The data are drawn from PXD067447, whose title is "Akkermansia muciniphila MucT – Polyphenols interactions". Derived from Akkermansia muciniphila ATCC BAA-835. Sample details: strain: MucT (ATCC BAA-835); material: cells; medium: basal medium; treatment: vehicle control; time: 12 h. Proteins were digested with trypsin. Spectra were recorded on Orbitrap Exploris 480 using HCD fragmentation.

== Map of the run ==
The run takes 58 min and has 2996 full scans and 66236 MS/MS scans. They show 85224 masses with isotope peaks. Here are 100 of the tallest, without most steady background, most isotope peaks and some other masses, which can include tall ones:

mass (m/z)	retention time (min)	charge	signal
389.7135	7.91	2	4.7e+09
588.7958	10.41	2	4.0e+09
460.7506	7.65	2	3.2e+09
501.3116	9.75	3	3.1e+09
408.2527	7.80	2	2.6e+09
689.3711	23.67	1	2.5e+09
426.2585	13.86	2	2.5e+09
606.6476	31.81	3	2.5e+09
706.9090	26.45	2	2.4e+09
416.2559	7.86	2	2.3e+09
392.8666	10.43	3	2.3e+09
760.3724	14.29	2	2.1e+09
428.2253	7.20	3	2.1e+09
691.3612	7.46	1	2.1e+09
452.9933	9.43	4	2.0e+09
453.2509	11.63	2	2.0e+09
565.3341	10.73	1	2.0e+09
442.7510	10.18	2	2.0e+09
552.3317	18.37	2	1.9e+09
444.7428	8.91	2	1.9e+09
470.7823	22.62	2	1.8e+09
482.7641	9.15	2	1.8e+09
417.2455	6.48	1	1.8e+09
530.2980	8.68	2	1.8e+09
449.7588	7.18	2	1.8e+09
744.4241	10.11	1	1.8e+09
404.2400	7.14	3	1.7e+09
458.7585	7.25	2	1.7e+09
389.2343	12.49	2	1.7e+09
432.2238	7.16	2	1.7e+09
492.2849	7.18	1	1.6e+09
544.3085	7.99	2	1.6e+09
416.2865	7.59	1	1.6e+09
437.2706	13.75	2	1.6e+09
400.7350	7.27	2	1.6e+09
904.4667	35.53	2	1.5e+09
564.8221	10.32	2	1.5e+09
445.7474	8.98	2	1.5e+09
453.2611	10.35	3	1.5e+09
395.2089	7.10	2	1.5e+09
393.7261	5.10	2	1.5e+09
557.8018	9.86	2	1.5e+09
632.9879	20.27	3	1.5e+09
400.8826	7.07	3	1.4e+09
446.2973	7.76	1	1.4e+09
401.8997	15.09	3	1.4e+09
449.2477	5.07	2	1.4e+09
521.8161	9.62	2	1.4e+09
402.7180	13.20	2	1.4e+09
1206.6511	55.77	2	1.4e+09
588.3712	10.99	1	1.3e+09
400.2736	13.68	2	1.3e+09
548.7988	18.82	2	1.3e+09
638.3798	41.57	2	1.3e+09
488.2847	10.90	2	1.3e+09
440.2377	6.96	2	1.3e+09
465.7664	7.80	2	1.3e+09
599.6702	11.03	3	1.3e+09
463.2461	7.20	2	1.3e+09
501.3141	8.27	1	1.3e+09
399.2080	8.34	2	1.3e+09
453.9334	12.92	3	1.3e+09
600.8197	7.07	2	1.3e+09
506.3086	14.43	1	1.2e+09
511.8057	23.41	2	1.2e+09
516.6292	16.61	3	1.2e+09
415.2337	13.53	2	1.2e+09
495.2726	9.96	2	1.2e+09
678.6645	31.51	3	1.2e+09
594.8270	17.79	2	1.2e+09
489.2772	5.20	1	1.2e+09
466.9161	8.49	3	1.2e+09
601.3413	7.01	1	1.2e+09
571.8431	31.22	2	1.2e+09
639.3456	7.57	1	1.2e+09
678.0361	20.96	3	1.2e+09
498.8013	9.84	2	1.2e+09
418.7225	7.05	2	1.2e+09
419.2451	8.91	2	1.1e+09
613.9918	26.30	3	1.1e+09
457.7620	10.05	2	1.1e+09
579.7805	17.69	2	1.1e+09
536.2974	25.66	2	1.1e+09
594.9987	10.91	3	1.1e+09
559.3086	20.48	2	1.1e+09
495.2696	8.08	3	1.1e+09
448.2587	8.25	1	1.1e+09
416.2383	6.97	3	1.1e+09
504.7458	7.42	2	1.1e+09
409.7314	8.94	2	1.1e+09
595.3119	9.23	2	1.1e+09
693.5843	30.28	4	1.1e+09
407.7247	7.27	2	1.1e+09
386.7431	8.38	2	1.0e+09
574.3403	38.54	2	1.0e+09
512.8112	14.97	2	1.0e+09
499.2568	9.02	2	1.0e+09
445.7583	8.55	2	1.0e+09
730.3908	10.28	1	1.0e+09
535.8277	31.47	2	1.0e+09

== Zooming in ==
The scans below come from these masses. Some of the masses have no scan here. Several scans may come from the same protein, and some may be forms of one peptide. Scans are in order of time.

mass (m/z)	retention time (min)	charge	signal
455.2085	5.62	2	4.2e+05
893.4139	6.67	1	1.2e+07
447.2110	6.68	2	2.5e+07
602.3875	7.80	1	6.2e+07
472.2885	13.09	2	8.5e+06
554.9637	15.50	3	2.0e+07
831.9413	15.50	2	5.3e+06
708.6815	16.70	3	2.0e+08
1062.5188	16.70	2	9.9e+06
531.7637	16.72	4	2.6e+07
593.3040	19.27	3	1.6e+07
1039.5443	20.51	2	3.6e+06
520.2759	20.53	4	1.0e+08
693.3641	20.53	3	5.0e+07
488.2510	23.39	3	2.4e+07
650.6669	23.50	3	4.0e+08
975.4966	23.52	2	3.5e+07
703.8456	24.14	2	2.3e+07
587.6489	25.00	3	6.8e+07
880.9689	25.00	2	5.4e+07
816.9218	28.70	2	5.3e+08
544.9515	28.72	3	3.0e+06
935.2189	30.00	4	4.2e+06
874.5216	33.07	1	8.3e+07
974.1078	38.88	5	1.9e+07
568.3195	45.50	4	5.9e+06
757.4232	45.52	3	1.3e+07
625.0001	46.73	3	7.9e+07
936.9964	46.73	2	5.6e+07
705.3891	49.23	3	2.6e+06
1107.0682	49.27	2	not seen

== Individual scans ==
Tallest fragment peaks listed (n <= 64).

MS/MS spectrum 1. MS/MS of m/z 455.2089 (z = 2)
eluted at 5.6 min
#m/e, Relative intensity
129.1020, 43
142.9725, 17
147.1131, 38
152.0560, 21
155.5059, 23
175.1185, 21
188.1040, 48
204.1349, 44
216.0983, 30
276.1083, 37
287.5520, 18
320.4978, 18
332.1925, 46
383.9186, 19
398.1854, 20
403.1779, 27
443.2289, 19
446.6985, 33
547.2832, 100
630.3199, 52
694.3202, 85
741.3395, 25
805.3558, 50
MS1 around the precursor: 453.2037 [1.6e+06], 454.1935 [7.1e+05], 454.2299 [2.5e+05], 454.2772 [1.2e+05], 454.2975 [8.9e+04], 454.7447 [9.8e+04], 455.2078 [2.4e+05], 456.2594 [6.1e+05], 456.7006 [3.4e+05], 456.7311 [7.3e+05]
Annotation: y1-H2O 129.1020, y1 147.1131, a2 188.1040, y2 204.1349, b2 216.0983, y4 332.1925, y8^2 398.1854, y5-NH3 443.2289, parent-NH3^2 446.6985, y6 547.2832, y7-CH4SO 630.3199, y7 694.3202
Assignment: NTM[Oxidation]SQGAGK
Est. probability: 99%
Other possibilities: -
From: Tetratricopeptide TPR_2 repeat protein (Amuc_0544, B2UP12)

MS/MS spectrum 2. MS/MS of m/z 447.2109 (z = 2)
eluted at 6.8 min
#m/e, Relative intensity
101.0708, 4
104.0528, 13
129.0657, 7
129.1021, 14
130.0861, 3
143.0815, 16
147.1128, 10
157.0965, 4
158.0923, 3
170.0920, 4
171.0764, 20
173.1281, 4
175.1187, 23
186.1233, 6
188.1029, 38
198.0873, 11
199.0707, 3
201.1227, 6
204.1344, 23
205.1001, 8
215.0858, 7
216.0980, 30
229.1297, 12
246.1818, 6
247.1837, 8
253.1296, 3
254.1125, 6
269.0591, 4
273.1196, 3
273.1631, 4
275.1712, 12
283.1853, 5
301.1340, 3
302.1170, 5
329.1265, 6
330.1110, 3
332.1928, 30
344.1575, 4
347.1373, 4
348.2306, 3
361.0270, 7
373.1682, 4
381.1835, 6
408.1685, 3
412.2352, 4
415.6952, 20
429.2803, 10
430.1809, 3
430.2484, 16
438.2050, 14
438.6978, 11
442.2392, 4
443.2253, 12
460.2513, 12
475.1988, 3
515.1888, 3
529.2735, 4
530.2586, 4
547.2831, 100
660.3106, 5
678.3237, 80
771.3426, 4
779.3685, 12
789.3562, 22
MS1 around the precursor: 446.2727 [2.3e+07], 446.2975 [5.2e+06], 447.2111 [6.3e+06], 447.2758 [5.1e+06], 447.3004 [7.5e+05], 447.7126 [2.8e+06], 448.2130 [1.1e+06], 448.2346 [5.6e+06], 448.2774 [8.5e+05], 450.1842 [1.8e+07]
Compared with scan 1, this peptide measures about 16.00 Da lighter. The peaks in common include that scan's b2, y1, y2, y4 and y6. Shifted by that mass: scan 1's y7 to 678.3237.
Annotation: imm(Q) 101.0708, imm(M) 104.0528, internal-GA 129.0657, y1-H2O 129.1021, y1-NH3 130.0861, y1 147.1128, y2-H2O 186.1233, a2 188.1029, b2-H2O 198.0873, b2-NH3 199.0707, y2 204.1344, b2 216.0980, internal-SQG 273.1196, y3 275.1712, b3-H2O 329.1265, b3-NH3 330.1110, y4 332.1928, internal-SQGA 344.1575, b3 347.1373, y8-H2O^2 381.1835, parent-H2O^2 438.2050, parent-NH3^2 438.6978, y5-NH3 443.2253, y5 460.2513, y6-H2O 529.2735, y6-NH3 530.2586, y6 547.2831, y7-H2O 660.3106, y7 678.3237, y8 779.3685
Assignment: NTMSQGAGK
Est. probability: 99%
Other possibilities: -
From: Tetratricopeptide TPR_2 repeat protein (Amuc_0544, B2UP12)

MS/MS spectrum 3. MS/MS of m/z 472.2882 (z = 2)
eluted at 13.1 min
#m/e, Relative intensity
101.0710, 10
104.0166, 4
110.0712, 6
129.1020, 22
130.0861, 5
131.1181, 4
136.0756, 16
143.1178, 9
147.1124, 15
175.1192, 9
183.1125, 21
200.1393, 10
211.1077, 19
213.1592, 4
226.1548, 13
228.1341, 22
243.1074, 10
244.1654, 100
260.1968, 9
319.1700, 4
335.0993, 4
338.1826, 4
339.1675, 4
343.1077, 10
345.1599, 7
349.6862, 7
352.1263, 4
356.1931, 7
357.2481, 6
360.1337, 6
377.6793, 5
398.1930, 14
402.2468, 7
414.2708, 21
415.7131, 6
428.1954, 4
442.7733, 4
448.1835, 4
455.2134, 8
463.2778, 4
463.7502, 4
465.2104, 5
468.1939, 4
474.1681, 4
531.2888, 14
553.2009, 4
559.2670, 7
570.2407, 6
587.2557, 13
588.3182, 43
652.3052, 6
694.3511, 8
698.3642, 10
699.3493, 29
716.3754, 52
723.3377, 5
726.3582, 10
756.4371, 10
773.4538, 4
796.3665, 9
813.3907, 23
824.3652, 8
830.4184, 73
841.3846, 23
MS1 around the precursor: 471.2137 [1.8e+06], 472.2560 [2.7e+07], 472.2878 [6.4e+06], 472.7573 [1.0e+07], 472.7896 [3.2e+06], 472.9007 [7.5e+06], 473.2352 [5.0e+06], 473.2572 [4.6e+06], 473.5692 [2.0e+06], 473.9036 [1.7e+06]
Annotation: -
Assignment: not identified
Some peaks fit a peptide that may have been co-isolated: NLHSEAAYEQVR, 3+, precursor 472.90. Ions: y1 175.1192, b2 228.1341, y3 402.2468, y4 531.2888, b6 652.3052, y5 694.3511, b7 723.3377

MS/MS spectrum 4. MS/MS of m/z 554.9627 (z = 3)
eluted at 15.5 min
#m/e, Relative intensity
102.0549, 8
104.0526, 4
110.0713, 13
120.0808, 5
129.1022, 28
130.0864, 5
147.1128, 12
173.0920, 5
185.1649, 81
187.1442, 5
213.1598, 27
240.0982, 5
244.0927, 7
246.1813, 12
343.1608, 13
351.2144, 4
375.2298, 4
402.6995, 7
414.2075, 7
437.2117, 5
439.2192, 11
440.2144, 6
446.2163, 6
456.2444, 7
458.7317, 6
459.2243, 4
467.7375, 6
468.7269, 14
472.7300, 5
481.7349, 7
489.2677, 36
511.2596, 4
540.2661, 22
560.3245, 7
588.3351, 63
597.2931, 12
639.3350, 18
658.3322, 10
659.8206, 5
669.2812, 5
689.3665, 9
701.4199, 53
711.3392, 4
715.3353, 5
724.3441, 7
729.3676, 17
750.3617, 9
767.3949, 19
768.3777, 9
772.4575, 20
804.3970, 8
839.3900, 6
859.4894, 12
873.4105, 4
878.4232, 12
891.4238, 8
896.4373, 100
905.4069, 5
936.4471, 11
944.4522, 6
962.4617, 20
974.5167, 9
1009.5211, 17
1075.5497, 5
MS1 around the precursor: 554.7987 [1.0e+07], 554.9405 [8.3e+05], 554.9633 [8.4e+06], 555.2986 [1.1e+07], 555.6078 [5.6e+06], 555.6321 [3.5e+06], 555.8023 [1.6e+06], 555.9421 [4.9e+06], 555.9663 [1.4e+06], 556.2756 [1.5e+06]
Annotation: imm(E) 102.0549, imm(M) 104.0526, b2^2 129.1022, y1-NH3 130.0864, y1 147.1128, internal-TA 173.0920, internal-LV-CO 185.1649, internal-LV 213.1598, internal-NE 244.0927, y2 246.1813, internal-VNE 343.1608, y6^2 351.2144, b7^2 402.6995, b8-H2O^2 437.2117, b8^2 446.2163, internal-LVNE 456.2444, b9-H2O^2 472.7300, b9^2 481.7349, y4 489.2677, b5 560.3245, y5 588.3351, b6 689.3665, y6 701.4199, y7 772.4575, b7 804.3970, y8 859.4894, b8-H2O 873.4105, b8 891.4238, b9-H2O 944.4522, b9 962.4617, y9 974.5167, b10 1075.5497
Assignment: KKMTAEDSALVNEVK
Est. probability: 99%
Other possibilities: -
From: Tetratricopeptide TPR_2 repeat protein (Amuc_0544, B2UP12)
Likely also present: RAGEPFAPGANPMHGR, 3+, precursor 555.61. Ions: b4 414.2075, b5 511.2596, y5 597.2931, b6 658.3322, y6 711.3392, b7 729.3676, y8 839.3900, y9 936.4471

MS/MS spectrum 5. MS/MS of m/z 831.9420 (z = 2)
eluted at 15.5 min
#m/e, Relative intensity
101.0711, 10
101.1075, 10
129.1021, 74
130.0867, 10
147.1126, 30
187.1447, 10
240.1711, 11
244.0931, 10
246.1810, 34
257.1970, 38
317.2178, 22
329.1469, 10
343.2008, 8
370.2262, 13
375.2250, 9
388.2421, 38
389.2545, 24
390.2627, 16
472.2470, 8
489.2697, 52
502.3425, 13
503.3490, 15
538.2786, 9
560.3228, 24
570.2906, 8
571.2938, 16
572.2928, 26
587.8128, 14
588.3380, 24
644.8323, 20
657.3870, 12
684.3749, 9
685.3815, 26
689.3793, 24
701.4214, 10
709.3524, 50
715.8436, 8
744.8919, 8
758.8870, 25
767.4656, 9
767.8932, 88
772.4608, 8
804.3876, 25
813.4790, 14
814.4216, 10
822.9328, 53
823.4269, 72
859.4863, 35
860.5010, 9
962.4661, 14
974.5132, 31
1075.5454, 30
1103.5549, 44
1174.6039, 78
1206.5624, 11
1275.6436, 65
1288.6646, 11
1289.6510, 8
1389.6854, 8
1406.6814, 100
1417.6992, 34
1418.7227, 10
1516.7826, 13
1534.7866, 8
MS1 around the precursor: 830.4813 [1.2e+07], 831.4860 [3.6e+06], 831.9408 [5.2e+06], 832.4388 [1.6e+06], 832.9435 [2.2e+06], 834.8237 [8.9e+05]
The same neutral mass as scan 4, in a different charge state and at about the same time. The peaks in common include that scan's y1, y2, y4, y5, y6, y7, y8 and y9.
Annotation: a1 101.1075, y1-H2O 129.1021, y1-NH3 130.0867, y1 147.1126, b2-NH3 240.1711, internal-NE 244.0931, y2 246.1810, b2 257.1970, b3-H2O 370.2262, y3 375.2250, b3 388.2421, y4-NH3 472.2470, y4 489.2697, b10^2 538.2786, b5 560.3228, b11^2 587.8128, y5 588.3380, b12^2 644.8323, y6 701.4214, b13^2 709.3524, b14^2 758.8870, y14^2 767.8932, y7 772.4608, b7 804.3876, parent-H2O^2 822.9328, parent-NH3^2 823.4269, y8 859.4863, b9 962.4661, y9 974.5132, b10 1075.5454, y10 1103.5549, b11 1174.6039, y12 1275.6436, b12 1288.6646, y13 1406.6814, b13 1417.6992, b14 1516.7826, y14 1534.7866
Assignment: KKMTAEDSALVNEVK
Est. probability: 99%
Other possibilities: -
From: Tetratricopeptide TPR_2 repeat protein (Amuc_0544, B2UP12)

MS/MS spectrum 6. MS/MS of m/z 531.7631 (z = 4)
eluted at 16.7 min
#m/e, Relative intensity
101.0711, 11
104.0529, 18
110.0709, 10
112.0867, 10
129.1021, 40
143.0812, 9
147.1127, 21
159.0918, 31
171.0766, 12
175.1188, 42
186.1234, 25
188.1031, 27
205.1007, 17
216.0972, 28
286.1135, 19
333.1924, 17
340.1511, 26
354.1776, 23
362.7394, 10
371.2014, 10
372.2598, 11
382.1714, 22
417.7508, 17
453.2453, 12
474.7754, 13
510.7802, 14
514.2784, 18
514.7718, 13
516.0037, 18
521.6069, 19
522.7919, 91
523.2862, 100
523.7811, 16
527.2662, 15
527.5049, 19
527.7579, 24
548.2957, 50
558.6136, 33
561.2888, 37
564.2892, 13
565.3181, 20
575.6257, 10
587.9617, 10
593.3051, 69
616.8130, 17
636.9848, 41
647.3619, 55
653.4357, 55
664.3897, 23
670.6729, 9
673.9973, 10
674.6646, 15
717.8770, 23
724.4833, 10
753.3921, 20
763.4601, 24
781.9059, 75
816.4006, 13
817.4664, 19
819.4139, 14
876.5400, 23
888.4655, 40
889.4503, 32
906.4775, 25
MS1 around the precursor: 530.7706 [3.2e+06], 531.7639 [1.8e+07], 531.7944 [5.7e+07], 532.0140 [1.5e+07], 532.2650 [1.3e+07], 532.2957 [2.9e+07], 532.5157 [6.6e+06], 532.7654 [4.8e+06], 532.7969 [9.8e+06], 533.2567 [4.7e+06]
Annotation: imm(Q) 101.0711, imm(M) 104.0529, imm(R-NH3) 112.0867, y1-H2O 129.1021, y1 147.1127, imm(W) 159.0918, a2 188.1031, b2 216.0972, y2 333.1924, y14^3 521.6069, parent-H2O^4 527.2662, parent-NH3^4 527.5049, parent-NH3^4 iso1 527.7579, y9^2 561.2888, y15^3 564.2892, y16^3 593.3051, y10-NH3^2 616.8130, y17^3 636.9848, y18^3 670.6729, y12^2 717.8770, y13^2 753.3921, y14^2 781.9059, y16^2 889.4503
Assignment: NTMSQGAGKQPSDRYVAWK
Est. probability: 99%
Other possibilities: -
From: Tetratricopeptide TPR_2 repeat protein (Amuc_0544, B2UP12)
Likely also present: GGNGLVSFRR, 2+, precursor 531.79. Ions: y1 175.1188, b4 286.1135, y4 565.3181, y5 664.3897, b9 888.4655

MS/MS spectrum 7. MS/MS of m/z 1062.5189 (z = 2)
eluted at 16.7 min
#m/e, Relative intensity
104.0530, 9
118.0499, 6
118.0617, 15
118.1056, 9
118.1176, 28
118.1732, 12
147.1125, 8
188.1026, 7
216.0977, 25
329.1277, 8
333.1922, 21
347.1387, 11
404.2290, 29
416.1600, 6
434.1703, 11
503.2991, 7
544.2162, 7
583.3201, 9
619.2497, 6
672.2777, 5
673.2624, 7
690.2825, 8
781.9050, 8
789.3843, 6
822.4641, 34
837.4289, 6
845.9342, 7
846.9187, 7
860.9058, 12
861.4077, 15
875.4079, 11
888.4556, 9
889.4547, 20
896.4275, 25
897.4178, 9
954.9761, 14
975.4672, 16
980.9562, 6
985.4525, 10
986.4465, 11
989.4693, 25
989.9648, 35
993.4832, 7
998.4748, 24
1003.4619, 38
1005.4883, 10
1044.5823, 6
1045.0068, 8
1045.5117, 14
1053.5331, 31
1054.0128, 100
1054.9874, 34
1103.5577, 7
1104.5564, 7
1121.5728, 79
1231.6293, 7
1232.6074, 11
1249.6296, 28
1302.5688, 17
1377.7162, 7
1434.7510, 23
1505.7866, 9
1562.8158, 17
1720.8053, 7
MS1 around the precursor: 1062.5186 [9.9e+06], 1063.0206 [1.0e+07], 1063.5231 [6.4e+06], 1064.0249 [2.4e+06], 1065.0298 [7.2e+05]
Same neutral mass as scan 6, in a different charge state and at about the same time. Shared peaks include that scan's b2, y1, y2, y14^2 and y16^2.
Annotation: imm(M) 104.0530, y1 147.1125, a2 188.1026, b2 216.0977, b3-H2O 329.1277, y2 333.1922, b3 347.1387, y3 404.2290, b4-H2O 416.1600, b4 434.1703, y4 503.2991, b5-H2O 544.2162, b6 619.2497, b7-H2O 672.2777, b7-NH3 673.2624, b7 690.2825, y14^2 781.9050, y6 822.4641, y15-NH3^2 837.4289, y15^2 845.9342, b16^2 860.9058, b16^2 iso1 861.4077, b9 875.4079, y16^2 889.4547, b17^2 896.4275, y17^2 954.9761, a10 975.4672, b18-NH3^2 980.9562, b10-H2O 985.4525, b10-NH3 986.4465, b18^2 989.4693, b18^2 iso1 989.9648, b10 1003.4619, y18^2 1005.4883, parent-NH3^2 1054.0128, y9-H2O 1103.5577, y9-NH3 1104.5564, y9 1121.5728, y10-H2O 1231.6293, y10-NH3 1232.6074, y10 1249.6296, b13 1302.5688, y11 1377.7162, y12 1434.7510, y13 1505.7866, y14 1562.8158, b16 1720.8053
Assignment: NTMSQGAGKQPSDRYVAWK
Est. probability: 99%
Other possibilities: -
From: Tetratricopeptide TPR_2 repeat protein (Amuc_0544, B2UP12)

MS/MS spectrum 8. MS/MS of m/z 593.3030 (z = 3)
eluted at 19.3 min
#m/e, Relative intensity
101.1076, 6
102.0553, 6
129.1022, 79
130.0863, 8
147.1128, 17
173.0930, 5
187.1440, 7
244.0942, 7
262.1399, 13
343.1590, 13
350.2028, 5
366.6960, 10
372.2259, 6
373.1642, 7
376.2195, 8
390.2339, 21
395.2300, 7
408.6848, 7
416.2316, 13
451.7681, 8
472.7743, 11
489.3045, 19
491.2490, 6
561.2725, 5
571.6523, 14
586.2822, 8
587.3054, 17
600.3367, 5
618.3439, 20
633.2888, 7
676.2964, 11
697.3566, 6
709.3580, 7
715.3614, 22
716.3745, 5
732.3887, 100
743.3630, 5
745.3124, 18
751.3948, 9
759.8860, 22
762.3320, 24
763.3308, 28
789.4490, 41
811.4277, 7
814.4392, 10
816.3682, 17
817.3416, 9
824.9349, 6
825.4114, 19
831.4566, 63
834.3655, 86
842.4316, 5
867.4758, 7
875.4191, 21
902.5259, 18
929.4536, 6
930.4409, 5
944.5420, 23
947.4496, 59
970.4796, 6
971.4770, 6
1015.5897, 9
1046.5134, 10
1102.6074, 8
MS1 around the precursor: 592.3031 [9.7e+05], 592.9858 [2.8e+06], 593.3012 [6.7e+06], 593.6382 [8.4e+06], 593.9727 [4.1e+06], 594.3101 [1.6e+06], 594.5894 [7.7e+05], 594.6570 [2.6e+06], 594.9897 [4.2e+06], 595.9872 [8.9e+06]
Annotation: a1 101.1076, imm(E) 102.0553, y1-H2O 129.1022, y1-NH3 130.0863, y1 147.1128, internal-TA 173.0930, internal-NE 244.0942, y2 262.1399, internal-VNE 343.1590, y6^2 366.6960, y3-H2O 372.2259, b7-H2O^2 373.1642, y3 390.2339, b8-H2O^2 408.6848, y7^2 416.2316, y8^2 472.7743, y4 489.3045, b5 561.2725, parent-H2O^3 587.3054, y5-H2O 600.3367, y5 618.3439, b6 676.2964, y13^2 709.3580, y6-NH3 715.3614, y6 732.3887, b7-H2O 745.3124, y14^2 759.8860, b7 763.3308, b8-NH3 817.3416, y15^2 825.4114, y7 831.4566, b8 834.3655, y8 944.5420, b9 947.4496, b10 1046.5134, y10 1102.6074
Assignment: KMTAEDSALVNEVKDK
Est. probability: 99%
Other possibilities: -
From: Tetratricopeptide TPR_2 repeat protein (Amuc_0544, B2UP12)
Likely also present: KM[Oxidation]EEVEIIGIKDTQK, 3+, precursor 592.99. Ions: y3 376.2195, y4 491.2490, b5 633.2888, b6 762.3320, y7 789.4490, b7 875.4191, y8 902.5259

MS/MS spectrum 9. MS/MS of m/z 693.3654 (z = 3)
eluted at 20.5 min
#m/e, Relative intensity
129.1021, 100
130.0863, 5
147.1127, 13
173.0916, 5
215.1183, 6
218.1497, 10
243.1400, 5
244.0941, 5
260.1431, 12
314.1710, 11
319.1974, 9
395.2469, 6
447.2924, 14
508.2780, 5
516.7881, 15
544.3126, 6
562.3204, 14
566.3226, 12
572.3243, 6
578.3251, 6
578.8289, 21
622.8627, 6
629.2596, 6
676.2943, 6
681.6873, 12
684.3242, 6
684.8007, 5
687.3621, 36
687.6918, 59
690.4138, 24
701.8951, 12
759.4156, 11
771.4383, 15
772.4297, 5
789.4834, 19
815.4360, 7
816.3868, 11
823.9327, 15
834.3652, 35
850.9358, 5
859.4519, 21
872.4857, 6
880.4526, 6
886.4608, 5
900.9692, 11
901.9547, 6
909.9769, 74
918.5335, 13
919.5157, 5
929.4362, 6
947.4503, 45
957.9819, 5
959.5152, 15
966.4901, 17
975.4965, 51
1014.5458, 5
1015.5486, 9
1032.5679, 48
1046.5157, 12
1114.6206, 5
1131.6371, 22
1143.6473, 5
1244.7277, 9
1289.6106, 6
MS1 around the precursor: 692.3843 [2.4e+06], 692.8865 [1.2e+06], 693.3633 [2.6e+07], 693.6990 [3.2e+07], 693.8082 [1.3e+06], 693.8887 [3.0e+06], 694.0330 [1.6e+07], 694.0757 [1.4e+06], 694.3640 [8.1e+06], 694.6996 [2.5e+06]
Relative to scan 8, this peptide measures about 300.19 Da heavier. Recurring here: scan 8's b6, b8, b9, b10 and y1. Shifted by that mass: that scan's y2 to 562.3204 (y5 here), y3 to 690.4138 (y6 here), y4 to 789.4834 (y7 here), y5 to 918.5335 (y8 here), y6 to 1032.5679 (y9 here).
Annotation: y1-H2O 129.1021, y1-NH3 130.0863, y1 147.1127, internal-TA 173.0916, y2 218.1497, internal-NE 244.0941, b2 260.1431, y3 319.1974, y7^2 395.2469, y4 447.2924, y9-NH3^2 508.2780, y9^2 516.7881, y5-H2O 544.3126, y5 562.3204, y10^2 566.3226, y11^2 622.8627, b6 676.2943, parent-H2O^3 687.3621, parent-NH3^3 687.6918, y6 690.4138, y13^2 701.8951, y14^2 759.4156, y7 789.4834, y15^2 823.9327, b8 834.3652, y16-NH3^2 850.9358, y16^2 859.4519, b16^2 880.4526, y17-H2O^2 900.9692, y17^2 909.9769, y8 918.5335, b9-H2O 929.4362, b9 947.4503, b18-NH3^2 957.9819, b18^2 966.4901, y18^2 975.4965, y9-NH3 1015.5486, y9 1032.5679, b10 1046.5157, y10-NH3 1114.6206, y10 1131.6371, y11 1244.7277, b12 1289.6106
Assignment: KMTAEDSALVNEVKDKTAK
Est. probability: 99%
Other possibilities: -
From: Tetratricopeptide TPR_2 repeat protein (Amuc_0544, B2UP12)

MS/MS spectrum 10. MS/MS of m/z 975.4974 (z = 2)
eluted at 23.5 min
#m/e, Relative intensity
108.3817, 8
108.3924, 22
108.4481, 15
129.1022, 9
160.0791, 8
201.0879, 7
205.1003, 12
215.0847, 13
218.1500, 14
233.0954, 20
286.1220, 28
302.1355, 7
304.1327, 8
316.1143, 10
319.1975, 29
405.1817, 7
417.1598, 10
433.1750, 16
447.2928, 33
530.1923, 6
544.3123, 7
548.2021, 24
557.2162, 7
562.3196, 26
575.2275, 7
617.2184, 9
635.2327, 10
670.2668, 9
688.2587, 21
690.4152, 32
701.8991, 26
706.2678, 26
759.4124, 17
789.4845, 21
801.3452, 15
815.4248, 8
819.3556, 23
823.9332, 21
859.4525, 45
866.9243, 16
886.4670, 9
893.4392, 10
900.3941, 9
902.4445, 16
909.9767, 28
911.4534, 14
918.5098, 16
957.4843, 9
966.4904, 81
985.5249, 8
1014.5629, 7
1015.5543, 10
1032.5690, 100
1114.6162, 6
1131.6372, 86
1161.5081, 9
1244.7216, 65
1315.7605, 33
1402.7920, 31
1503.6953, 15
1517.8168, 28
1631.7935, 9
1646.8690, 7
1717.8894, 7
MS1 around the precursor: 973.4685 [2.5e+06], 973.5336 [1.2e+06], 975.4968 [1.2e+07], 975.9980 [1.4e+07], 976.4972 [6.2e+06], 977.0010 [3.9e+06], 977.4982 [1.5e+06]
Relative to scan 9, this peptide measures about 128.09 Da lighter. Shared peaks include scan 9's y9, y10, y11, y13^2, y14^2, y15^2, y16^2 and y17^2. Shifted by that mass, divided by the ion's charge: that scan's b6 to 548.2021 (b5 here), b8 to 706.2678 (b7 here), b9 to 819.3556 (b8 here), b12 to 1161.5081 (b11 here), b18^2 to 902.4445 (b17^2 here).
Annotation: y1-H2O 129.1022, internal-AE 201.0879, a2 205.1003, b2-H2O 215.0847, y2 218.1500, b2 233.0954, b3-H2O 286.1220, internal-TAE 302.1355, b3 304.1327, internal-AED 316.1143, y3 319.1975, a4 405.1817, internal-TAED 417.1598, b4 433.1750, y4 447.2928, b5-H2O 530.1923, y5-H2O 544.3123, b5 548.2021, y5 562.3196, b6-H2O 617.2184, b6 635.2327, b7-H2O 688.2587, y6 690.4152, y13^2 701.8991, b7 706.2678, y14^2 759.4124, y7 789.4845, b8-H2O 801.3452, y15-NH3^2 815.4248, b8 819.3556, y15^2 823.9332, y16^2 859.4525, b16^2 866.9243, b17-H2O^2 893.4392, b17^2 902.4445, y17^2 909.9767, parent-H2O^2 966.4904, y9-H2O 1014.5629, y9 1032.5690, y10-NH3 1114.6162, y10 1131.6372, b11 1161.5081, y11 1244.7216, y12 1315.7605, y13 1402.7920, b14 1503.6953, y14 1517.8168, b15 1631.7935, y15 1646.8690, y16 1717.8894
Assignment: MTAEDSALVNEVKDKTAK
Est. probability: 99%
Other possibilities: -
From: Tetratricopeptide TPR_2 repeat protein (Amuc_0544, B2UP12)

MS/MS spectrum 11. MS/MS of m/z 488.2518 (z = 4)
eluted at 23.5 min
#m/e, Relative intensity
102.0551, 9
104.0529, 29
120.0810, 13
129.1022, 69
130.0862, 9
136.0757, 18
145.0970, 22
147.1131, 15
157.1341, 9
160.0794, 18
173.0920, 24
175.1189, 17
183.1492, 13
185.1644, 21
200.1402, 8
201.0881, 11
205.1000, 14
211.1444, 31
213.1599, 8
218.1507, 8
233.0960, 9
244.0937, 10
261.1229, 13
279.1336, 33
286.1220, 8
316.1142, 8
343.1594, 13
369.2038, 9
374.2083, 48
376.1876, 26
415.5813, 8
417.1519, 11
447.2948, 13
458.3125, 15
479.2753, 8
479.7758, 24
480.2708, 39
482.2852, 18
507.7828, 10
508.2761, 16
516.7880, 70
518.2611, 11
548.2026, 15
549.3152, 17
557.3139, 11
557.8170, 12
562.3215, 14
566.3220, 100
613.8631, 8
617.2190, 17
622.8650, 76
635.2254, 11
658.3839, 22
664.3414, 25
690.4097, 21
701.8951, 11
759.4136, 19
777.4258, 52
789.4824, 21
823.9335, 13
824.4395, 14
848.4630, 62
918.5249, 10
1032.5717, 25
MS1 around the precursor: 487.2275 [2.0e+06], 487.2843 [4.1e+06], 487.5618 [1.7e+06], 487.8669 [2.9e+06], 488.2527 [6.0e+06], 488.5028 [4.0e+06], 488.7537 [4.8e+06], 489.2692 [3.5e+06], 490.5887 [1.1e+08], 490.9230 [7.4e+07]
The same neutral mass as scan 10, at another charge and at about the same time. The peaks in common include scan 10's y4, y5, y6, y7, y9, y13^2, y14^2 and y15^2.
Annotation: imm(E) 102.0551, imm(M) 104.0529, y1-H2O 129.1022, y1-NH3 130.0862, internal-TA-CO 145.0970, y1 147.1131, internal-TA 173.0920, internal-LV-CO 185.1644, y2-H2O 200.1402, internal-AE 201.0881, a2 205.1000, internal-LV 213.1599, y2 218.1507, b2 233.0960, internal-NE 244.0937, b3-H2O 286.1220, internal-AED 316.1142, internal-VNE 343.1594, y11^3 415.5813, y4 447.2948, y9-H2O^2 507.7828, y9-NH3^2 508.2761, y9^2 516.7880, b5 548.2026, y10-H2O^2 557.3139, y10-H2O^2 iso1 557.8170, y5 562.3215, y10^2 566.3220, y11-H2O^2 613.8631, b6-H2O 617.2190, y11^2 622.8650, y12^2 658.3839, y6 690.4097, y13^2 701.8951, y14^2 759.4136, y7 789.4824, y15^2 823.9335, y15^2 iso1 824.4395, y8 918.5249, y9 1032.5717
Assignment: MTAEDSALVNEVKDKTAK
Est. probability: 99%
Other possibilities: -
From: Tetratricopeptide TPR_2 repeat protein (Amuc_0544, B2UP12)

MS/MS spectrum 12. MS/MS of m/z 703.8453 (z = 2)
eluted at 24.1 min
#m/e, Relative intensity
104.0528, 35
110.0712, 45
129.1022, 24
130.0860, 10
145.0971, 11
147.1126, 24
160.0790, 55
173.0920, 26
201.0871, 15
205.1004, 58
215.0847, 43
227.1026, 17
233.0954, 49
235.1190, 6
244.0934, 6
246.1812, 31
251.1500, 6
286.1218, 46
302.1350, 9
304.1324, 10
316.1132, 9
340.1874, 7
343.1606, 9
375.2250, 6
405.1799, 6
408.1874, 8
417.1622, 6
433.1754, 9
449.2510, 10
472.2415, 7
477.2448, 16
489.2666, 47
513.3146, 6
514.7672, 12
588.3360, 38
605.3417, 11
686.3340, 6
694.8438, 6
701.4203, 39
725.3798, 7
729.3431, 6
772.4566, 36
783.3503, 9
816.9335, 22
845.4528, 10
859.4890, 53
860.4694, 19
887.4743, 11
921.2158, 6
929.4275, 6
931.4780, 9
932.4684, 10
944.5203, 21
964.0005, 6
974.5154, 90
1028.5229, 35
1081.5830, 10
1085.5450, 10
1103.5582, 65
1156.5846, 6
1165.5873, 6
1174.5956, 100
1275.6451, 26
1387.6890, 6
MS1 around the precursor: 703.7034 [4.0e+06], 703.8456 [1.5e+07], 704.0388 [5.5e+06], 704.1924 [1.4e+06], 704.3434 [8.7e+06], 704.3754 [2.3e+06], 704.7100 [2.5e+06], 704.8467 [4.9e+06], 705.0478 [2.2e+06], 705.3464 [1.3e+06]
Compared with scan 4, the neutral mass is about 256.19 Da lighter. Recurring here: that scan's y1, y2, y4, y5, y6, y7, y8 and y9. Moved by the same mass: that scan's b5 to 304.1324 (b3 here), b6 to 433.1754 (b4 here).
Annotation: imm(M) 104.0528, y1-H2O 129.1022, y1-NH3 130.0860, internal-TA-CO 145.0971, y1 147.1126, internal-TA 173.0920, internal-AE 201.0871, a2 205.1004, b2-H2O 215.0847, b2 233.0954, internal-NE 244.0934, y2 246.1812, b3-H2O 286.1218, internal-TAE 302.1350, b3 304.1324, internal-AED 316.1132, internal-VNE 343.1606, y3 375.2250, a4 405.1799, internal-TAED 417.1622, b4 433.1754, y4-NH3 472.2415, y4 489.2666, y5 588.3360, parent-H2O^2 694.8438, y6 701.4203, y7 772.4566, y8 859.4890, y9 974.5154, y10-H2O 1085.5450, y10 1103.5582, y11-H2O 1156.5846, y11 1174.5956, y12 1275.6451
Assignment: MTAEDSALVNEVK
Est. probability: 99%
Other possibilities: -
From: Tetratricopeptide TPR_2 repeat protein (Amuc_0544, B2UP12)

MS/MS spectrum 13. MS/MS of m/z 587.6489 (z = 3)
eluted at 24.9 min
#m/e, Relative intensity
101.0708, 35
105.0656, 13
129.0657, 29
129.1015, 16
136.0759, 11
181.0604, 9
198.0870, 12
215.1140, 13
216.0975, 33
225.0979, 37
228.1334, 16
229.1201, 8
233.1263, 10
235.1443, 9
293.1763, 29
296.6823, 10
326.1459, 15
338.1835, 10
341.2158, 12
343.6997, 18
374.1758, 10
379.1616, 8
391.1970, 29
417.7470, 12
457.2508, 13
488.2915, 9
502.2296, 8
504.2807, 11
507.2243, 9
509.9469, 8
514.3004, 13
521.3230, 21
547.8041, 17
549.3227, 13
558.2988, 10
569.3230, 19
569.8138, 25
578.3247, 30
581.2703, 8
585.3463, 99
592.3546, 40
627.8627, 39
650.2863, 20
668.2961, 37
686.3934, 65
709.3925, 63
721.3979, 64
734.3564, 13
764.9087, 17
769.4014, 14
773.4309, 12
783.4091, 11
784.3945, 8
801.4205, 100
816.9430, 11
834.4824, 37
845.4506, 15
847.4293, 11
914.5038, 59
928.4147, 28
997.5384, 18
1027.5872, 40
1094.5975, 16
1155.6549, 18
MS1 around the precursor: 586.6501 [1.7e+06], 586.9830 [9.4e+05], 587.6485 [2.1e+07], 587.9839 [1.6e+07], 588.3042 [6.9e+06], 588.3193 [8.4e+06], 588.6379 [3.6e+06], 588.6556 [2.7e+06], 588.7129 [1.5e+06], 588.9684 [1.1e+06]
Annotation: a2 101.0708, b2 129.0657, y1-H2O 129.1015, imm(Y) 136.0759, b3-H2O 198.0870, b3 216.0975, internal-VQ 228.1334, internal-LD 229.1201, y5^2 293.1763, b4-H2O 326.1459, internal-VQL 341.2158, y6^2 343.6997, internal-SQY 379.1616, internal-QYV 391.1970, y4 488.2915, internal-YVQL 504.2807, b5 507.2243, y9^2 514.3004, y10-H2O^2 569.3230, y10-NH3^2 569.8138, y10^2 578.3247, y5 585.3463, y11^2 627.8627, y6 686.3934, y12^2 709.3925, b7 734.3564, y13-NH3^2 764.9087, y13^2 773.4309, y7-H2O 783.4091, y7-NH3 784.3945, y7 801.4205, y14^2 816.9430, y15^2 845.4506, b8 847.4293, y8 914.5038, y9 1027.5872, y10 1155.6549
Assignment: AGSQYVQLLDTPANRK
Est. probability: 99%
Other possibilities: -
From: Tetratricopeptide TPR_2 repeat protein (Amuc_0544, B2UP12)
Likely also present: SHLENSPYLEAFKAR, 3+, precursor 587.97. Ions: b2 225.0979, b3 338.1835, b5 581.2703, y5 592.3546, b6 668.2961, y6 721.3979, y7 834.4824, b8 928.4147, y9 1094.5975

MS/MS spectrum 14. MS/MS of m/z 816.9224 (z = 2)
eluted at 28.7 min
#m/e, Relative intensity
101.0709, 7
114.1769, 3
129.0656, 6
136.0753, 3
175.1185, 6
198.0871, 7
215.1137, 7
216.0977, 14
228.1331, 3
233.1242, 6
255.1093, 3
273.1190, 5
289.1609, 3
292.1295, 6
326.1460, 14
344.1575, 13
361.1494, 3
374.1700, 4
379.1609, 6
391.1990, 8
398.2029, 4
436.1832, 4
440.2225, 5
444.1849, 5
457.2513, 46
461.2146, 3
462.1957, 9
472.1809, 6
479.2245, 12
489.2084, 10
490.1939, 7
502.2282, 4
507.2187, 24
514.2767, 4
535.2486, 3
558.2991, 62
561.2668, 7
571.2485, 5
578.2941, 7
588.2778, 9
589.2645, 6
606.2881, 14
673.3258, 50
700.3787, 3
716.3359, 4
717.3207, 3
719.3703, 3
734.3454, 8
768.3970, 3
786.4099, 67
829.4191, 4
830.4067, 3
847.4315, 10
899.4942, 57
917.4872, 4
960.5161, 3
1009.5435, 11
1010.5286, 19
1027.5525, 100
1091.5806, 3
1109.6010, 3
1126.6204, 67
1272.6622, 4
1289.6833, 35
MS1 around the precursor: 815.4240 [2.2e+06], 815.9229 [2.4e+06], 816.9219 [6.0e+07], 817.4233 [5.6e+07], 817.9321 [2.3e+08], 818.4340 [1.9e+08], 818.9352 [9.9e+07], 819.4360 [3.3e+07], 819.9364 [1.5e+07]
Against scan 13, the neutral mass is about 128.09 Da lighter. Shared peaks include scan 13's b2, b3, b5, b7 and b8. Shifted by that mass: that scan's y5 to 457.2513 (y4 here), y6 to 558.2991 (y5 here), y7 to 673.3258 (y6 here), y8 to 786.4099 (y7 here), y9 to 899.4942 (y8 here).
Annotation: a2 101.0709, b2 129.0656, imm(Y) 136.0753, y1 175.1185, b3-H2O 198.0871, b3 216.0977, internal-VQ 228.1331, internal-GSQ-H2O 255.1093, internal-GSQ 273.1190, y2 289.1609, internal-QY 292.1295, b4-H2O 326.1460, b4 344.1575, internal-SQY-H2O 361.1494, internal-SQY 379.1609, internal-QYV 391.1990, internal-GSQY 436.1832, y4-NH3 440.2225, y4 457.2513, a5 479.2245, b5-H2O 489.2084, b5-NH3 490.1939, b5 507.2187, y9^2 514.2767, y5 558.2991, a6 578.2941, b6-H2O 588.2778, b6-NH3 589.2645, b6 606.2881, y6 673.3258, b7-H2O 716.3359, b7-NH3 717.3207, b7 734.3454, y7-H2O 768.3970, y7 786.4099, b8-H2O 829.4191, b8-NH3 830.4067, b8 847.4315, y8 899.4942, b9 960.5161, y9-H2O 1009.5435, y9-NH3 1010.5286, y9 1027.5525, y10-NH3 1109.6010, y10 1126.6204, y11-NH3 1272.6622, y11 1289.6833
Assignment: AGSQYVQLLDTPANR
Est. probability: 99%
Other possibilities: -
From: Tetratricopeptide TPR_2 repeat protein (Amuc_0544, B2UP12)

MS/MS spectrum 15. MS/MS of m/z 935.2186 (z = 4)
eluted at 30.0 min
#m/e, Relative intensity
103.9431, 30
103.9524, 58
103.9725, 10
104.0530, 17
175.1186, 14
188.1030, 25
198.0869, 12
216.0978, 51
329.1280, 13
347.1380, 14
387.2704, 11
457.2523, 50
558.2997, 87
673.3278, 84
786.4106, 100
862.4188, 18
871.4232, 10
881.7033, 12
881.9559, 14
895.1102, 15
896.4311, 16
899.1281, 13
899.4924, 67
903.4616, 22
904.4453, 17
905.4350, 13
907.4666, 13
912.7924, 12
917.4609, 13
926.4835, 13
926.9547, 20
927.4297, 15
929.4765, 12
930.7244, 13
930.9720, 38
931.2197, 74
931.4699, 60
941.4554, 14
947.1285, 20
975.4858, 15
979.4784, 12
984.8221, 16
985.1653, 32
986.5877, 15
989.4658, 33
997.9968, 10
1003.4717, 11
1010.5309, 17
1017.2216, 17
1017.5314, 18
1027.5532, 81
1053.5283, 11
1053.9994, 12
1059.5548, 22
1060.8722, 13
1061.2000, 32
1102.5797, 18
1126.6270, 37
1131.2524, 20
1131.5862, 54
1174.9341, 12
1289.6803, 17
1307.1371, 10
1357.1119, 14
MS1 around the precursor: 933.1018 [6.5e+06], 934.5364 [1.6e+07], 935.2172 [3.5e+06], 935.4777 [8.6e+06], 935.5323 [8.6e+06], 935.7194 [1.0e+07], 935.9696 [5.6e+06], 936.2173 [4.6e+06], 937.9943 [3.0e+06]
Against scan 6, this peptide measures about 1613.82 Da heavier. Recurring here: scan 6's b2. Shifted by that mass, divided by the ion's charge: scan 6's y14^3 to 1059.5548 (y29^3 here), y16^3 to 1131.2524 (y31^3 here), y17^3 to 1174.9341 (y32^3 here).
Annotation: imm(M) 104.0530, y1 175.1186, a2 188.1030, b2-H2O 198.0869, b2 216.0978, b3-H2O 329.1280, b3 347.1380, y4 457.2523, y5 558.2997, y6 673.3278, y7 786.4106, b24^3 871.4232, b17^2 896.4311, y8 899.4924, b25^3 904.4453, parent-H2O^4 930.7244, parent-NH3^4 930.9720, parent-NH3^4 iso1 931.2197, parent-NH3^4 iso2 931.4699, b26^3 947.1285, b27^3 984.8221, b27^3 iso1 985.1653, b18^2 989.4658, b10 1003.4717, y9-NH3 1010.5309, y9 1027.5532, b19^2 1053.5283, y29^3 1059.5548, b29^3 1060.8722, b29^3 iso1 1061.2000, y10 1126.6270, y31^3 1131.2524, y20-H2O^2 1131.5862, y32^3 1174.9341, y11 1289.6803
Assignment: NTMSQGAGKQPSDRYVAWKAGSQYVQLLDTPANR
Est. probability: 90%
Other possibilities: -
From: Tetratricopeptide TPR_2 repeat protein (Amuc_0544, B2UP12)

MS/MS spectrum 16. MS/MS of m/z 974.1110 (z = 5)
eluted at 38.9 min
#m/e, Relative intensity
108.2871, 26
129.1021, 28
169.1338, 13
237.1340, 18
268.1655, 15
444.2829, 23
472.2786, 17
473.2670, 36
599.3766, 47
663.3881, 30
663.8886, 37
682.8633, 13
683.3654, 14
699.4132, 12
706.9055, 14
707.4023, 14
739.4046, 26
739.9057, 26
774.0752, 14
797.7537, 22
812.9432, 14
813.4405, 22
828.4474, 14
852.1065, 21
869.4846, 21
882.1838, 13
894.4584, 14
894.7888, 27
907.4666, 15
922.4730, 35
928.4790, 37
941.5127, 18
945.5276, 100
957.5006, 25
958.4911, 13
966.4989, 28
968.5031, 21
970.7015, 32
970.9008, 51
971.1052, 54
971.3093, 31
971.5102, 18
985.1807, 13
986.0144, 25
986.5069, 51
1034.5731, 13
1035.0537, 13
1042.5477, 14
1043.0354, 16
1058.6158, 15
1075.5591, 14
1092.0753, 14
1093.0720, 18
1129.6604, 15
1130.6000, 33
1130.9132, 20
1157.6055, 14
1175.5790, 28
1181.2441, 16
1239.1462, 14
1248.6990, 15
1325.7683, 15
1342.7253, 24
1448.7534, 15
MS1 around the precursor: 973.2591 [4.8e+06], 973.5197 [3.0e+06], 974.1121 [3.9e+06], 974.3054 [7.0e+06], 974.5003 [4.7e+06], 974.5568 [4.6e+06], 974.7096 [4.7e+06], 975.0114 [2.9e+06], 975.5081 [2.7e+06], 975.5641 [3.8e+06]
Annotation: -
Assignment: no reliable match

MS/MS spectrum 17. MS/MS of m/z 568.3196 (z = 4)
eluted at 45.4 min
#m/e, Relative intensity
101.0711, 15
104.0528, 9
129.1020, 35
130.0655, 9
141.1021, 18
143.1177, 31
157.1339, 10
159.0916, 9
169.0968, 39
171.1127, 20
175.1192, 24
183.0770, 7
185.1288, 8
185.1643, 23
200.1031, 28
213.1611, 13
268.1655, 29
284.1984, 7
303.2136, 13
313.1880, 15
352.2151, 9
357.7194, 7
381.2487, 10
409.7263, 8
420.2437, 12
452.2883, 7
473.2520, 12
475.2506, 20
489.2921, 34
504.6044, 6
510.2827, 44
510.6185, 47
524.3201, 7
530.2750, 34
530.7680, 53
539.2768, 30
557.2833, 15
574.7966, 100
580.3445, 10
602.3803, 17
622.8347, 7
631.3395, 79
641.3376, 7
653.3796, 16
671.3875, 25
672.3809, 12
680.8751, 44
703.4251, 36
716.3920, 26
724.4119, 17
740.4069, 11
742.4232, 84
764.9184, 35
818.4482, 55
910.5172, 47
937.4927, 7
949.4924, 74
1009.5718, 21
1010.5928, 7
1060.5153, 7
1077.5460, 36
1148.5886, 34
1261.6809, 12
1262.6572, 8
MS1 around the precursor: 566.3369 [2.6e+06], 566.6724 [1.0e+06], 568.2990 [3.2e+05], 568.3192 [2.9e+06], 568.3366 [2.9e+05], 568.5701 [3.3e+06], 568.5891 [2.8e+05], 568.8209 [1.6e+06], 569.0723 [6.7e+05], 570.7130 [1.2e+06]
Annotation: imm(Q) 101.0711, imm(M) 104.0528, internal-AP-CO 141.1021, a2 143.1177, internal-LA-CO 157.1339, imm(W) 159.0916, internal-AP 169.0968, b2 171.1127, y1 175.1192, internal-LA 185.1288, internal-LV-CO 185.1643, internal-AQ 200.1031, internal-LV 213.1611, internal-PAV 268.1655, internal-AVL 284.1984, y2 303.2136, internal-LAQ 313.1880, y5^2 352.2151, b4-NH3 381.2487, y6^2 409.7263, b8^2 420.2437, internal-PAVLA 452.2883, internal-KWSA 473.2520, y7^2 475.2506, y3 489.2921, y13^3 510.2827, y13^3 iso1 510.6185, y8-H2O^2 530.2750, y8-NH3^2 530.7680, y8^2 539.2768, y9^2 574.7966, internal-PAVLAQ 580.3445, y4 602.3803, y10-NH3^2 622.8347, y10^2 631.3395, b6-H2O 653.3796, b6 671.3875, y11^2 680.8751, y5 703.4251, y12^2 716.3920, b7-H2O 724.4119, b7 742.4232, y13^2 764.9184, y6 818.4482, b9 910.5172, y7 949.4924, b10 1009.5718, y8-NH3 1060.5153, y8 1077.5460, y9 1148.5886, y10 1261.6809
Assignment: GLVKWSAPAVLAQMDTLWKR
Est. probability: 99%
Other possibilities: -
From: Tetratricopeptide TPR_2 repeat protein (Amuc_0544, B2UP12)

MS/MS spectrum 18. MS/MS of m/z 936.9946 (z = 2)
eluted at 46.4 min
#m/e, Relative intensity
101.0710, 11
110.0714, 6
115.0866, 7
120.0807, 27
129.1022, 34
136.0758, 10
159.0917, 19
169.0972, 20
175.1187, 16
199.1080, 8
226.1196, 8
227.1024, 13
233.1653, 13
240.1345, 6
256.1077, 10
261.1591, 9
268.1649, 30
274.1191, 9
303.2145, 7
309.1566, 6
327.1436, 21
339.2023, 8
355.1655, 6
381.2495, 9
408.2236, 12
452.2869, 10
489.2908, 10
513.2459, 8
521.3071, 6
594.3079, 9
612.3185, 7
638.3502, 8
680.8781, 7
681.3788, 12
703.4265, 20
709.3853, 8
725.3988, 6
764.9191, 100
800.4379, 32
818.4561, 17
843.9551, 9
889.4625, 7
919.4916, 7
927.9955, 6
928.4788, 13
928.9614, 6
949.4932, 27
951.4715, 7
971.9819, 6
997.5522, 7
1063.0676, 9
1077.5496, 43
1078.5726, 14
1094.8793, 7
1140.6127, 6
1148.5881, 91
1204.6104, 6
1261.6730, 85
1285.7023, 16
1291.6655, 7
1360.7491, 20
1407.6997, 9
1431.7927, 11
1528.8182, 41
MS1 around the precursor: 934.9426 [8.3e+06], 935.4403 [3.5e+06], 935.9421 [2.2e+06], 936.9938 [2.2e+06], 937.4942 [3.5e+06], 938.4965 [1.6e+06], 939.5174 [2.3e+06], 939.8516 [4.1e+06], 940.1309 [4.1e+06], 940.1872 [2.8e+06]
Relative to scan 17, this peptide measures about 397.27 Da lighter. Shared peaks include scan 17's y5, y6, y7, y8, y9, y10, y11^2 and y13^2. Moved by the same mass: that scan's b6 to 274.1191 (b2 here), b9 to 513.2459 (b5 here).
Annotation: imm(Q) 101.0710, imm(W) 159.0917, internal-AP 169.0972, y1 175.1187, internal-APA 240.1345, b2-H2O 256.1077, internal-PAV 268.1649, b2 274.1191, y2 303.2145, b3-H2O 327.1436, internal-APAV 339.2023, internal-PAVL 381.2495, internal-PAVLA 452.2869, y3 489.2908, b5 513.2459, b6-H2O 594.3079, b6 612.3185, y11^2 680.8781, y11^2 iso1 681.3788, y5 703.4265, b7 725.3988, y13^2 764.9191, y14^2 800.4379, y6 818.4561, y15^2 843.9551, parent-H2O^2 927.9955, parent-NH3^2 928.4788, y7 949.4932, y8 1077.5496, y9 1148.5881, y10 1261.6730, y11 1360.7491, y13 1528.8182
Assignment: WSAPAVLAQMDTLWKR
Est. probability: 99%
Other possibilities: -
From: Tetratricopeptide TPR_2 repeat protein (Amuc_0544, B2UP12)

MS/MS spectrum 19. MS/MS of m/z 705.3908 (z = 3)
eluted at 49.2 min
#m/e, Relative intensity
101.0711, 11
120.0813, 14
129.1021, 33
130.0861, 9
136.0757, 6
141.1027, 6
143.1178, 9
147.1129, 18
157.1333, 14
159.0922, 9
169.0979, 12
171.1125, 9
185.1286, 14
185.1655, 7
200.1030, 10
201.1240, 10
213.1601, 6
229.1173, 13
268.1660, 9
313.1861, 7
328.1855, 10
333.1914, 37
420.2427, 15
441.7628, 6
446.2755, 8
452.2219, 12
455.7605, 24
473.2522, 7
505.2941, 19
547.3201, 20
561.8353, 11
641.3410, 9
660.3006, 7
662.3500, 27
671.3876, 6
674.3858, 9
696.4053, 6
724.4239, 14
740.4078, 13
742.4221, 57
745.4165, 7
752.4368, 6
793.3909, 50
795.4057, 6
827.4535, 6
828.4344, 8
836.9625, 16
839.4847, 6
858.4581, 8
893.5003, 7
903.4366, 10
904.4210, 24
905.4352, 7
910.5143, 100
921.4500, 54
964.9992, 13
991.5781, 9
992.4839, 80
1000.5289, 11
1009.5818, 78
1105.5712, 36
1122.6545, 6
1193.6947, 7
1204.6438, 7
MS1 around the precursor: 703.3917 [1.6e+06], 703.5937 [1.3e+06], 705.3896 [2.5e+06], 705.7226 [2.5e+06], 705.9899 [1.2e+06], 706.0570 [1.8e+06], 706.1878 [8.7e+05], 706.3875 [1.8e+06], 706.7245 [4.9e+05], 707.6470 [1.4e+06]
Compared with scan 17, the neutral mass is about 156.10 Da lighter. Recurring here: that scan's b2, b6, b7, b8^2, b9 and b10. Shifted by that mass: that scan's y2 to 147.1129 (y1 here), y3 to 333.1914 (y2 here), y4 to 446.2755 (y3 here), y5 to 547.3201 (y4 here), y6 to 662.3500 (y5 here).
Annotation: imm(Q) 101.0711, y1-H2O 129.1021, y1-NH3 130.0861, internal-AP-CO 141.1027, a2 143.1178, y1 147.1129, internal-LA-CO 157.1333, imm(W) 159.0922, internal-AP 169.0979, b2 171.1125, internal-LA 185.1286, internal-LV-CO 185.1655, internal-AQ 200.1030, internal-LV 213.1601, internal-PAV 268.1660, internal-LAQ 313.1861, y2 333.1914, b8^2 420.2427, y3 446.2755, y7-H2O^2 452.2219, b9^2 455.7605, internal-KWSA 473.2522, b10^2 505.2941, y4 547.3201, b11^2 561.8353, y5 662.3500, b6 671.3876, b7 742.4221, y6 793.3909, y7-H2O 903.4366, y7-NH3 904.4210, b9 910.5143, y7 921.4500, b10-H2O 991.5781, y8 992.4839, b10 1009.5818, y9 1105.5712, b12 1193.6947, y10 1204.6438
Assignment: GLVKWSAPAVLAQMDTLWK
Est. probability: 99%
Other possibilities: -
From: Tetratricopeptide TPR_2 repeat protein (Amuc_0544, B2UP12)

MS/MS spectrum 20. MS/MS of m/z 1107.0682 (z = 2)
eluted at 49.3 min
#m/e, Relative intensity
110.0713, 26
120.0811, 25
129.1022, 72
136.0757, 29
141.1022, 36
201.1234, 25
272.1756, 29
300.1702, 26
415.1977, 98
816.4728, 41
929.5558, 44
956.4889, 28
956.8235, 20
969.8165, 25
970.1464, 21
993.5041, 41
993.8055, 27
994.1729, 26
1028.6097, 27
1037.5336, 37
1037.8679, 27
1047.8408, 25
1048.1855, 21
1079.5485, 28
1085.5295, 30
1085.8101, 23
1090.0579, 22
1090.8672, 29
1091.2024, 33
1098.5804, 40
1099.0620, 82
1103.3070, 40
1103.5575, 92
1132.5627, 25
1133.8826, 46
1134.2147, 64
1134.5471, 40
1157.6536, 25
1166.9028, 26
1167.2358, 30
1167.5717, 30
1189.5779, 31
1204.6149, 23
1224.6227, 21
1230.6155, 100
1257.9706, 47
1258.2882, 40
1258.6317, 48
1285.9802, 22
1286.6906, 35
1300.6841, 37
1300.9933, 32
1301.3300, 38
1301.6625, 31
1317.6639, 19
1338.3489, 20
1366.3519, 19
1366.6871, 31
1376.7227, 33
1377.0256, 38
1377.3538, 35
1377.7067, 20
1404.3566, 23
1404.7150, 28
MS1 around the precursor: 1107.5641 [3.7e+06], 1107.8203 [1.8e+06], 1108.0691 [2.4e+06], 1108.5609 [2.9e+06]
Annotation: imm(F) 120.0811, y1-H2O 129.1022, imm(Y) 136.0757, b11 1286.6906, y11 1301.6625
Assignment: QNELDKALINFMNITGTYK
Est. probability: 60%
Other possibilities: ALSDAEQAALHRLQEREM[Oxidation]K picked at isotope +1 (5%)
The evidence is split between these peptides.
From: Tetratricopeptide TPR_2 repeat protein (Amuc_0544, B2UP12), if the peptide is right

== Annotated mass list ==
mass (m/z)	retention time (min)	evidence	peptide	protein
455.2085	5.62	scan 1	NTM[Oxidation]SQGAGK	Tetratricopeptide TPR_2 repeat protein (B2UP12)
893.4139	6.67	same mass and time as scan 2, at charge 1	NTMSQGAGK	Tetratricopeptide TPR_2 repeat protein (B2UP12)
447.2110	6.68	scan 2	NTMSQGAGK	Tetratricopeptide TPR_2 repeat protein (B2UP12)
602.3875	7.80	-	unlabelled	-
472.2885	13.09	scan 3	unlabelled	-
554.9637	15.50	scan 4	KKMTAEDSALVNEVK	Tetratricopeptide TPR_2 repeat protein (B2UP12)
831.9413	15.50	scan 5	KKMTAEDSALVNEVK	Tetratricopeptide TPR_2 repeat protein (B2UP12)
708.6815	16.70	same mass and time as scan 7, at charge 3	NTMSQGAGKQPSDRYVAWK	Tetratricopeptide TPR_2 repeat protein (B2UP12)
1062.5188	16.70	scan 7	NTMSQGAGKQPSDRYVAWK	Tetratricopeptide TPR_2 repeat protein (B2UP12)
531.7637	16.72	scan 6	NTMSQGAGKQPSDRYVAWK	Tetratricopeptide TPR_2 repeat protein (B2UP12)
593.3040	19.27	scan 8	KMTAEDSALVNEVKDK	Tetratricopeptide TPR_2 repeat protein (B2UP12)
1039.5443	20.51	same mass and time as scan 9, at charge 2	KMTAEDSALVNEVKDKTAK	Tetratricopeptide TPR_2 repeat protein (B2UP12)
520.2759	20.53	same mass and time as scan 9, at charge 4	KMTAEDSALVNEVKDKTAK	Tetratricopeptide TPR_2 repeat protein (B2UP12)
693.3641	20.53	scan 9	KMTAEDSALVNEVKDKTAK	Tetratricopeptide TPR_2 repeat protein (B2UP12)
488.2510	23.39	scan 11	MTAEDSALVNEVKDKTAK	Tetratricopeptide TPR_2 repeat protein (B2UP12)
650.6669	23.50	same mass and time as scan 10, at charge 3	MTAEDSALVNEVKDKTAK	Tetratricopeptide TPR_2 repeat protein (B2UP12)
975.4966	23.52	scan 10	MTAEDSALVNEVKDKTAK	Tetratricopeptide TPR_2 repeat protein (B2UP12)
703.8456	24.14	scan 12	MTAEDSALVNEVK	Tetratricopeptide TPR_2 repeat protein (B2UP12)
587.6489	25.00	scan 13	AGSQYVQLLDTPANRK	Tetratricopeptide TPR_2 repeat protein (B2UP12)
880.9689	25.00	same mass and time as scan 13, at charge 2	AGSQYVQLLDTPANRK	Tetratricopeptide TPR_2 repeat protein (B2UP12)
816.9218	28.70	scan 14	AGSQYVQLLDTPANR	Tetratricopeptide TPR_2 repeat protein (B2UP12)
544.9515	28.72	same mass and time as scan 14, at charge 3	AGSQYVQLLDTPANR	Tetratricopeptide TPR_2 repeat protein (B2UP12)
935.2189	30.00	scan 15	NTMSQGAGKQPSDRYVAWKAGSQYVQLLDTPANR	Tetratricopeptide TPR_2 repeat protein (B2UP12)
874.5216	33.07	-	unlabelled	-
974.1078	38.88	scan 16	unlabelled	-
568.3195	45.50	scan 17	GLVKWSAPAVLAQMDTLWKR	Tetratricopeptide TPR_2 repeat protein (B2UP12)
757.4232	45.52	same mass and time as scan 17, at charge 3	GLVKWSAPAVLAQMDTLWKR	Tetratricopeptide TPR_2 repeat protein (B2UP12)
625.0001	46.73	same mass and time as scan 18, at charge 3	WSAPAVLAQMDTLWKR	Tetratricopeptide TPR_2 repeat protein (B2UP12)
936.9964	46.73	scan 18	WSAPAVLAQMDTLWKR	Tetratricopeptide TPR_2 repeat protein (B2UP12)
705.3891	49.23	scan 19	GLVKWSAPAVLAQMDTLWK	Tetratricopeptide TPR_2 repeat protein (B2UP12)
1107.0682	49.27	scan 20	QNELDKALINFMNITGTYK (uncertain)	Tetratricopeptide TPR_2 repeat protein (B2UP12), if the peptide is right

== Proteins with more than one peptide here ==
- Scans 1, 2, 4, 5, 6, 7, 8, 9, 10, 11, 12, 13, 14, 15, 17, 18 and 19: 13 peptides of Tetratricopeptide TPR_2 repeat protein (Amuc_0544, B2UP12). These scans cover residues 976-1049 of its 1077 residues. Scan 20 may belong here too.